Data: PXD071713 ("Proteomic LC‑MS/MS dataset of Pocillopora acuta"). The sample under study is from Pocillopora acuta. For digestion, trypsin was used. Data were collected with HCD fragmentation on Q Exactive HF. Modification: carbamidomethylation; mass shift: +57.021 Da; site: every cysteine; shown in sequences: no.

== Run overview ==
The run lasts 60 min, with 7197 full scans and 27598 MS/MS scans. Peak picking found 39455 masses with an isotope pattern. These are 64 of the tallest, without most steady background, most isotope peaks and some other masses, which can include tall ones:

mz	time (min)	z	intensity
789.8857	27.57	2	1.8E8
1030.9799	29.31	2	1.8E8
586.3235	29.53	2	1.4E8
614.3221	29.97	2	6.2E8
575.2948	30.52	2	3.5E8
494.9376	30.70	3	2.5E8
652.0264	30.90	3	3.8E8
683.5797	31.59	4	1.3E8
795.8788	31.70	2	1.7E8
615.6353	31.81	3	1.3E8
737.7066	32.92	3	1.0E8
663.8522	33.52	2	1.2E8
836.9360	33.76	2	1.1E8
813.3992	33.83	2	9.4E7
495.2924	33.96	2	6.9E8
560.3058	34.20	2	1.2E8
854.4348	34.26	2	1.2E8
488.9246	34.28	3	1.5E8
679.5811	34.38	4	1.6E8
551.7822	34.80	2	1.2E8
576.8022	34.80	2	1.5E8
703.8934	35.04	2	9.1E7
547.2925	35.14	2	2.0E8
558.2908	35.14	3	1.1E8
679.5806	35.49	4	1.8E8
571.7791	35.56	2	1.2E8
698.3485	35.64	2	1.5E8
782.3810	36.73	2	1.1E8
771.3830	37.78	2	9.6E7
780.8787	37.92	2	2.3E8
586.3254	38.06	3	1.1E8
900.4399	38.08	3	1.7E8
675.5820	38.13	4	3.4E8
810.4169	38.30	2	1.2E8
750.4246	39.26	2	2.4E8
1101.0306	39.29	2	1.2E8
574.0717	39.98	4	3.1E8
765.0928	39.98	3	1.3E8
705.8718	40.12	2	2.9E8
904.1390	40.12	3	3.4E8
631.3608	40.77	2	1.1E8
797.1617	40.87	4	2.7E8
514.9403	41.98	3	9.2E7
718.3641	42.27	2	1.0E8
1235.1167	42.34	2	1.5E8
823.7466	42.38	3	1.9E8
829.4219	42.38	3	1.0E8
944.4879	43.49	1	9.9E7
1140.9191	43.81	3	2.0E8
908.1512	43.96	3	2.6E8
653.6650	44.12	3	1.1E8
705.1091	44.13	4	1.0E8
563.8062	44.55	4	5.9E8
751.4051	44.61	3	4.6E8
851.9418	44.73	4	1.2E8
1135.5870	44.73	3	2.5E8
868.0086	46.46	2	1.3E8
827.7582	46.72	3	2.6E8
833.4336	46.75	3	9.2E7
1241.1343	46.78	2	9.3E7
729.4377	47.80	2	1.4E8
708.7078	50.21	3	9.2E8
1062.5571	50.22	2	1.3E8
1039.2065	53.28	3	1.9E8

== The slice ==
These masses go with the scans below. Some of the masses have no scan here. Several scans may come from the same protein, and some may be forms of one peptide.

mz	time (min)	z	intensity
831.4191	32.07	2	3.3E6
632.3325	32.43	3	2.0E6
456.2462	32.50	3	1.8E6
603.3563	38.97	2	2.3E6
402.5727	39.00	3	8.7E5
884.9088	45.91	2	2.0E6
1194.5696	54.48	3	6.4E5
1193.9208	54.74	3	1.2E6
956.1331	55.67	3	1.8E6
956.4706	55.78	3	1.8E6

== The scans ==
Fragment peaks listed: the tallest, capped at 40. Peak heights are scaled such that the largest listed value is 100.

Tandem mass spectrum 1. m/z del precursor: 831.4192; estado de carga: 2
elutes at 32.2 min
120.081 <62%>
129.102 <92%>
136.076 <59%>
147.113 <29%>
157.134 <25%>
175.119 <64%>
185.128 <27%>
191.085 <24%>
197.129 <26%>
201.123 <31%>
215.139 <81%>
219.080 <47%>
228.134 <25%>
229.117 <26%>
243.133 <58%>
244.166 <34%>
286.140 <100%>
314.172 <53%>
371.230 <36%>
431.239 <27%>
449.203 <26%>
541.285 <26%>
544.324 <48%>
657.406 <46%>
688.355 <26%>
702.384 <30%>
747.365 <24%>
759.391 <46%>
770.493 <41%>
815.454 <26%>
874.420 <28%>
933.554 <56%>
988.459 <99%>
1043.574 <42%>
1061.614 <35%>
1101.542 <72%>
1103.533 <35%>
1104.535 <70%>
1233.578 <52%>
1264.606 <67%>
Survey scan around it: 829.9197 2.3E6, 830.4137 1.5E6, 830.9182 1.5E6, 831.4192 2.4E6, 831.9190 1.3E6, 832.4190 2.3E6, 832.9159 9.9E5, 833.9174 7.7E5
Best candidate: GDSPDQQYLILNAAR with an M+1 precursor - 0.99
Source protein: Vacuolar protein sorting-associated protein 35 (PMEA_00001013, A0AAU9VR87, Pocillopora meandrina)
Peak identities: 175.119 -> y1; 431.239 -> y4; 544.324 -> y5; 657.406 -> y6; 770.493 -> y7; 933.554 -> y8; 1061.614 -> y9; 136.076 -> imm(Y)

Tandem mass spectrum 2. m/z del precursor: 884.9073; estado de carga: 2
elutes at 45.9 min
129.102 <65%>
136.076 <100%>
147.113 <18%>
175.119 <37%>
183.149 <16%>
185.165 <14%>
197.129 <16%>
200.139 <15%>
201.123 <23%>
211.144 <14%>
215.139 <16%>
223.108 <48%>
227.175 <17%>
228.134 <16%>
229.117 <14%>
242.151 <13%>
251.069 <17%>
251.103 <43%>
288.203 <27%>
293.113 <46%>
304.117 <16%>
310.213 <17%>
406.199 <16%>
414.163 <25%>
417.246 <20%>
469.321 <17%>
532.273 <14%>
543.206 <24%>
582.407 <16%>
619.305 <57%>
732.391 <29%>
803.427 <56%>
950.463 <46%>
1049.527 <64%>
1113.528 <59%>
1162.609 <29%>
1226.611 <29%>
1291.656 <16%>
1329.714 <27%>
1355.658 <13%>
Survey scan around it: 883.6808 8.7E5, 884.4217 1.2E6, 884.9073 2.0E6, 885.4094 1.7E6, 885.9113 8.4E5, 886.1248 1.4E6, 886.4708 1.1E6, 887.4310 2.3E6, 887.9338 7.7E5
Best candidate: SYYELYM[Oxidation]AISDELR - 0.99
Source protein: Vacuolar protein sorting-associated protein 35 (PMEA_00001013, A0AAU9VR87, Pocillopora meandrina)
Peak identities: 175.119 -> y1; 288.203 -> y2; 417.246 -> y3; 532.273 -> y4; 619.305 -> y5; 732.391 -> y6; 803.427 -> y7; 950.463 -> y8; 1113.528 -> y9; 1226.611 -> y10; 1355.658 -> y11; 251.103 -> b2; 414.163 -> b3; 543.206 -> b4; 1049.527 -> y9-CH4SO; 1162.609 -> y10-CH4SO; 1291.656 -> y11-CH4SO; 223.108 -> a2; 201.123 -> IS internal; 293.113 -> YE internal; 406.199 -> YEL internal; 136.076 -> imm(Y)

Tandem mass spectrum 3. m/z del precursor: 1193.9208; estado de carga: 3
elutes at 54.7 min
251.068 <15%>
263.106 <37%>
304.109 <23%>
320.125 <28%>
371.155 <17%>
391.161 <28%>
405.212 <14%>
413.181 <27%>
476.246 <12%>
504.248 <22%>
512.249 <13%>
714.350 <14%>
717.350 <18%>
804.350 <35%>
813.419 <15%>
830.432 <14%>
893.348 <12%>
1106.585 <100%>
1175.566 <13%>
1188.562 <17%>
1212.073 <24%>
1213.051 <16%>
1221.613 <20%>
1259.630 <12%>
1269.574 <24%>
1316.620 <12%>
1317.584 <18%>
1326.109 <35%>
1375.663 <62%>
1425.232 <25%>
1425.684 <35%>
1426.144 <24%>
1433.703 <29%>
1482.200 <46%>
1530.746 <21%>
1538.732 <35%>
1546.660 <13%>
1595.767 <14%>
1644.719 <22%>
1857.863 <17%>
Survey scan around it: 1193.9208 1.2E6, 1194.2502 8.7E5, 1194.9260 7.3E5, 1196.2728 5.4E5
Best candidate: GFDALLNVVLDNTTECLRDPDDPFKLTDETR - 0.90
Source protein: U6 snRNA-associated Sm-like protein LSm7 (pdam_00010525, A0A3M6V5D4, Pocillopora damicornis)
Peak identities: 405.212 -> y3; 1106.585 -> y9; 1221.613 -> y10; 1433.703 -> y12; 717.350 -> y12 2+; 1212.073 -> y20 2+; 1269.574 -> y21 2+; 1326.109 -> y22 2+; 1375.663 -> y23 2+; 1482.200 -> y25 2+; 1538.732 -> y26 2+; 320.125 -> b3; 391.161 -> b4; 504.248 -> b5; 830.432 -> b8; 1530.746 -> b27 2+; 1317.584 -> y22-NH3 2+; 714.350 -> b7-NH3; 813.419 -> b8-NH3

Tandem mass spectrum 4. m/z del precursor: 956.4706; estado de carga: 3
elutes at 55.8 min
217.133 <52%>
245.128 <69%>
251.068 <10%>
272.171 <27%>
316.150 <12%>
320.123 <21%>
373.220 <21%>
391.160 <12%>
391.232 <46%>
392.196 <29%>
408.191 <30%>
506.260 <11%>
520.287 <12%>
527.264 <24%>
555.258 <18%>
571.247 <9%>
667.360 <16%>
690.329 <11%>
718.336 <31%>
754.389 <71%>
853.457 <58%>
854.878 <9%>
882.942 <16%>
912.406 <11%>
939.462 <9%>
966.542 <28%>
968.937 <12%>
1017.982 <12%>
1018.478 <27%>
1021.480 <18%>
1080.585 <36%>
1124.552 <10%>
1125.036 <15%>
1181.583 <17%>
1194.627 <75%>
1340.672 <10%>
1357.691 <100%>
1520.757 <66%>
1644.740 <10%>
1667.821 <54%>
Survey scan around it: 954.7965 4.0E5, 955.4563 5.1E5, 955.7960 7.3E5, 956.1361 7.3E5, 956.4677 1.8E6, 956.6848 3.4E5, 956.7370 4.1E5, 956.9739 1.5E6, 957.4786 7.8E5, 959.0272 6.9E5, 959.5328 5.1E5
Best candidate: GFDALLNVVLDN[Deamidated]TTECLRDPDDPFK with an M+2 precursor - 0.75; alternatively GFDALLNVVLDNTTECLRDPDDPFK with an M+3 precursor - 0.10
Deamidation and a 13C precursor both add about 1 Da.
Source protein: U6 snRNA-associated Sm-like protein LSm7 (pdam_00010525, A0A3M6V5D4, Pocillopora damicornis)
Peak identities, assuming the first: 391.232 -> y3; 506.260 -> y4; 718.336 -> y6; 854.878 -> y14 2+; 912.406 -> y15 2+; 968.937 -> y16 2+; 1018.478 -> y17 2+; 1125.036 -> y19 2+; 1181.583 -> y20 2+; 320.123 -> b3; 391.160 -> b4

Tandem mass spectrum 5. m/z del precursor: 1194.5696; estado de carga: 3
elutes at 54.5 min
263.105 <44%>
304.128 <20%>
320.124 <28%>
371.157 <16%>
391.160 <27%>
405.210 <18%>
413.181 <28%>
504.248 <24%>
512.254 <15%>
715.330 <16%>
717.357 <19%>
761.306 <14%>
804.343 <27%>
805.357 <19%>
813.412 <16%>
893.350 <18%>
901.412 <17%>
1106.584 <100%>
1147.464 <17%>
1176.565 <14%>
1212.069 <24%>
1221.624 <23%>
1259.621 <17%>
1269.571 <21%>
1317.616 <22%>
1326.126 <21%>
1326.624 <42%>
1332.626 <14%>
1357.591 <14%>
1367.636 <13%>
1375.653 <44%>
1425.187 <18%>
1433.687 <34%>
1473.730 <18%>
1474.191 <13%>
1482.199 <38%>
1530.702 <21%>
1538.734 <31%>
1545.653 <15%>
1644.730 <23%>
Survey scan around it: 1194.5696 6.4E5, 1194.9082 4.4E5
Best candidate: GFDALLNVVLDNTTECLRDPDDPFKLTDETR with an M+2 precursor - 0.80; alternatively GFDALLN[Deamidated]VVLDNTTECLRDPDDPFKLTDETR with an M+1 precursor - 0.10
Deamidation and a 13C precursor both add about 1 Da.
Source protein: U6 snRNA-associated Sm-like protein LSm7 (pdam_00010525, A0A3M6V5D4, Pocillopora damicornis)
Peak identities, assuming the first: 405.210 -> y3; 1106.584 -> y9; 1221.624 -> y10; 1433.687 -> y12; 717.357 -> y12 2+; 1212.069 -> y20 2+; 1269.571 -> y21 2+; 1326.126 -> y22 2+; 1375.653 -> y23 2+; 1425.187 -> y24 2+; 1482.199 -> y25 2+; 1538.734 -> y26 2+; 320.124 -> b3; 391.160 -> b4; 504.248 -> b5; 1473.730 -> b14; 1530.702 -> y13-H2O; 1317.616 -> y22-NH3 2+; 813.412 -> b8-NH3; 1326.624 -> y22 2+ isotope

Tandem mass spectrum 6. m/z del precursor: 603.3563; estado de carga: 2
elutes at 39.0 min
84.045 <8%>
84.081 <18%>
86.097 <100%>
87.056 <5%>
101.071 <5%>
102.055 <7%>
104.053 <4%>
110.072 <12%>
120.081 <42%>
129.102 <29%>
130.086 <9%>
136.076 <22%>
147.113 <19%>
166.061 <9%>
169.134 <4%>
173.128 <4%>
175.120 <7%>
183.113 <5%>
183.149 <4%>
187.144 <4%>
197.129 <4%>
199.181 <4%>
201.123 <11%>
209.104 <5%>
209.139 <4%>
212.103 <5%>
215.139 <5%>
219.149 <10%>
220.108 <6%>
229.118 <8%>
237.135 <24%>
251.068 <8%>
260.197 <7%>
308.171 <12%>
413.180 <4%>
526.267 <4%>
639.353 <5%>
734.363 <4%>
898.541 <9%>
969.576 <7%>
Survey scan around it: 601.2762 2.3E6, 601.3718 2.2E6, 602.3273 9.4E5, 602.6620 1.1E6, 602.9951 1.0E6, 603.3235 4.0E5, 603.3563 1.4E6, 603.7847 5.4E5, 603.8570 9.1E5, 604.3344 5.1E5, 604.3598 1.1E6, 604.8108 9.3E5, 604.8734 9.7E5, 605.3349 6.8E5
Best candidate: VHAPWELLIK - 0.90
Source protein: Anoctamin (pdam_00008746, A0A3M6UA15, Pocillopora damicornis)
Peak identities: 147.113 -> y1; 260.197 -> y2; 898.541 -> y7; 969.576 -> y8; 237.135 -> b2; 308.171 -> b3; 129.102 -> y1-H2O; 130.086 -> y1-NH3; 209.139 -> a2; 209.104 -> HA internal; 413.180 -> PWE internal; 526.267 -> PWEL internal; 639.353 -> PWELL internal; 84.045 -> imm(E-H2O); 84.081 -> imm(K-NH3); 86.097 -> imm(L/I); 102.055 -> imm(E); 110.072 -> imm(H)

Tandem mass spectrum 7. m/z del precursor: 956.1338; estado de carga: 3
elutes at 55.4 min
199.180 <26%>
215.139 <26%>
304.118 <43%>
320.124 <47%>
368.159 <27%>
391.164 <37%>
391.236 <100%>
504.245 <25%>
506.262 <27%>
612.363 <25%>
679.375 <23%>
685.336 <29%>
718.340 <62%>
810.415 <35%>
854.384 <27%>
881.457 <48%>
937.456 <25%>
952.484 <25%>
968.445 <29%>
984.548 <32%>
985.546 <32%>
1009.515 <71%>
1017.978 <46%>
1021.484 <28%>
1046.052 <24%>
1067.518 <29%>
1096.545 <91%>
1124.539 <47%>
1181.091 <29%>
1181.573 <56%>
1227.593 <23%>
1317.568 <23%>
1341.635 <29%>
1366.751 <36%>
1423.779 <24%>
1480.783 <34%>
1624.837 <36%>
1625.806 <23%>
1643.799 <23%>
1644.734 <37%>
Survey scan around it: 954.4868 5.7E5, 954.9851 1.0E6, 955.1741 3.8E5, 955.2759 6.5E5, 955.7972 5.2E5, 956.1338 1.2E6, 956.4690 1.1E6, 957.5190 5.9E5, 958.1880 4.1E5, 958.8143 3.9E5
Best candidate: GFDALLNVVLDNTTECLRDPDDPFK with an M+2 precursor - 0.90
Source protein: U6 snRNA-associated Sm-like protein LSm7 (pdam_00010525, A0A3M6V5D4, Pocillopora damicornis)
Peak identities: 391.236 -> y3; 506.262 -> y4; 718.340 -> y6; 854.384 -> y14 2+; 968.445 -> y16 2+; 1017.978 -> y17 2+; 1067.518 -> y18 2+; 1124.539 -> y19 2+; 1181.091 -> y20 2+; 320.124 -> b3; 391.164 -> b4; 504.245 -> b5

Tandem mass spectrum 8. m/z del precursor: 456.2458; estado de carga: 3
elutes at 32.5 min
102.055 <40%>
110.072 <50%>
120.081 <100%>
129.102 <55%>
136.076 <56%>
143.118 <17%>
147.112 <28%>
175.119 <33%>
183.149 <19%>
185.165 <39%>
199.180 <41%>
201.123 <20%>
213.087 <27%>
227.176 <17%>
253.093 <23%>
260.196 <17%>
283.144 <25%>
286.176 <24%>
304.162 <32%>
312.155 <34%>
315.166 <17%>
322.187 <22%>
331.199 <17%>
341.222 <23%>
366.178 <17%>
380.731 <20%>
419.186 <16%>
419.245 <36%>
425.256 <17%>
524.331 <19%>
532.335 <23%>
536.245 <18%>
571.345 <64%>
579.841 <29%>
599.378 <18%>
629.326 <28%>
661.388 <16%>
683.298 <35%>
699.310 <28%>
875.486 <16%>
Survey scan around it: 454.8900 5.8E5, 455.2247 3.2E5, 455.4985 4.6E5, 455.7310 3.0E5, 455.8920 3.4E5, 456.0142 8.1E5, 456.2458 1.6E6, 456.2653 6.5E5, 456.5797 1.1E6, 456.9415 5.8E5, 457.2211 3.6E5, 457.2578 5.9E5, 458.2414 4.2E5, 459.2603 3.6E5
Best candidate: HDLSTELPDVLK - 0.99
Source protein: Sulfatase N-terminal domain-containing protein (PMEA_00010295, A0AAU9VM49, Pocillopora meandrina)
Peak identities: 147.112 -> y1; 260.196 -> y2; 571.345 -> y5; 286.176 -> y5 2+; 253.093 -> b2; 366.178 -> b3; 683.298 -> b6; 129.102 -> y1-H2O; 536.245 -> b5-H2O; 312.155 -> PDV internal; 102.055 -> imm(E); 110.072 -> imm(H)

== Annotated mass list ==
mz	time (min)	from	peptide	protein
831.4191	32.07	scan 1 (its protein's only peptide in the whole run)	GDSPDQQYLILNAAR with an M+1 precursor	Vacuolar protein sorting-associated protein 35 (A0AAU9VR87) (rests on one peptide)
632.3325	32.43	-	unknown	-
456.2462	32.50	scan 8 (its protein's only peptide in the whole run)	HDLSTELPDVLK	Sulfatase N-terminal domain-containing protein (A0AAU9VM49) (rests on one peptide)
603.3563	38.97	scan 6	VHAPWELLIK	Anoctamin (A0A3M6UA15)
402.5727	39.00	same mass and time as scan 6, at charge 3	VHAPWELLIK	Anoctamin (A0A3M6UA15)
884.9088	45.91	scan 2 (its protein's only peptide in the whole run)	SYYELYM[Oxidation]AISDELR	Vacuolar protein sorting-associated protein 35 (A0AAU9VR87) (rests on one peptide)
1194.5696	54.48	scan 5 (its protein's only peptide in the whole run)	GFDALLNVVLDNTTECLRDPDDPFKLTDETR with an M+2 precursor (uncertain)	U6 snRNA-associated Sm-like protein LSm7 (A0A3M6V5D4) (rests on one peptide)
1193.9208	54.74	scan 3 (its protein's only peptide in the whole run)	GFDALLNVVLDNTTECLRDPDDPFKLTDETR	U6 snRNA-associated Sm-like protein LSm7 (A0A3M6V5D4) (rests on one peptide)
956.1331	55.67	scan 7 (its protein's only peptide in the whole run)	GFDALLNVVLDNTTECLRDPDDPFK with an M+2 precursor	U6 snRNA-associated Sm-like protein LSm7 (A0A3M6V5D4) (rests on one peptide)
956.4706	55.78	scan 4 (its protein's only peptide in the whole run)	GFDALLNVVLDN[Deamidated]TTECLRDPDDPFK with an M+2 precursor (uncertain)	U6 snRNA-associated Sm-like protein LSm7 (A0A3M6V5D4) (rests on one peptide)

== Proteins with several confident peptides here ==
- Scans 1 and 2: 2 peptides of Vacuolar protein sorting-associated protein 35 (PMEA_00001013, A0AAU9VR87, Pocillopora meandrina). These scans cover residues 69-82 and 510-524 of its 806 residues.
- Scans 3, 4, 5 and 7: 2 peptides of U6 snRNA-associated Sm-like protein LSm7 (pdam_00010525, A0A3M6V5D4, Pocillopora damicornis). These scans cover residues 38-68 of its 100 residues.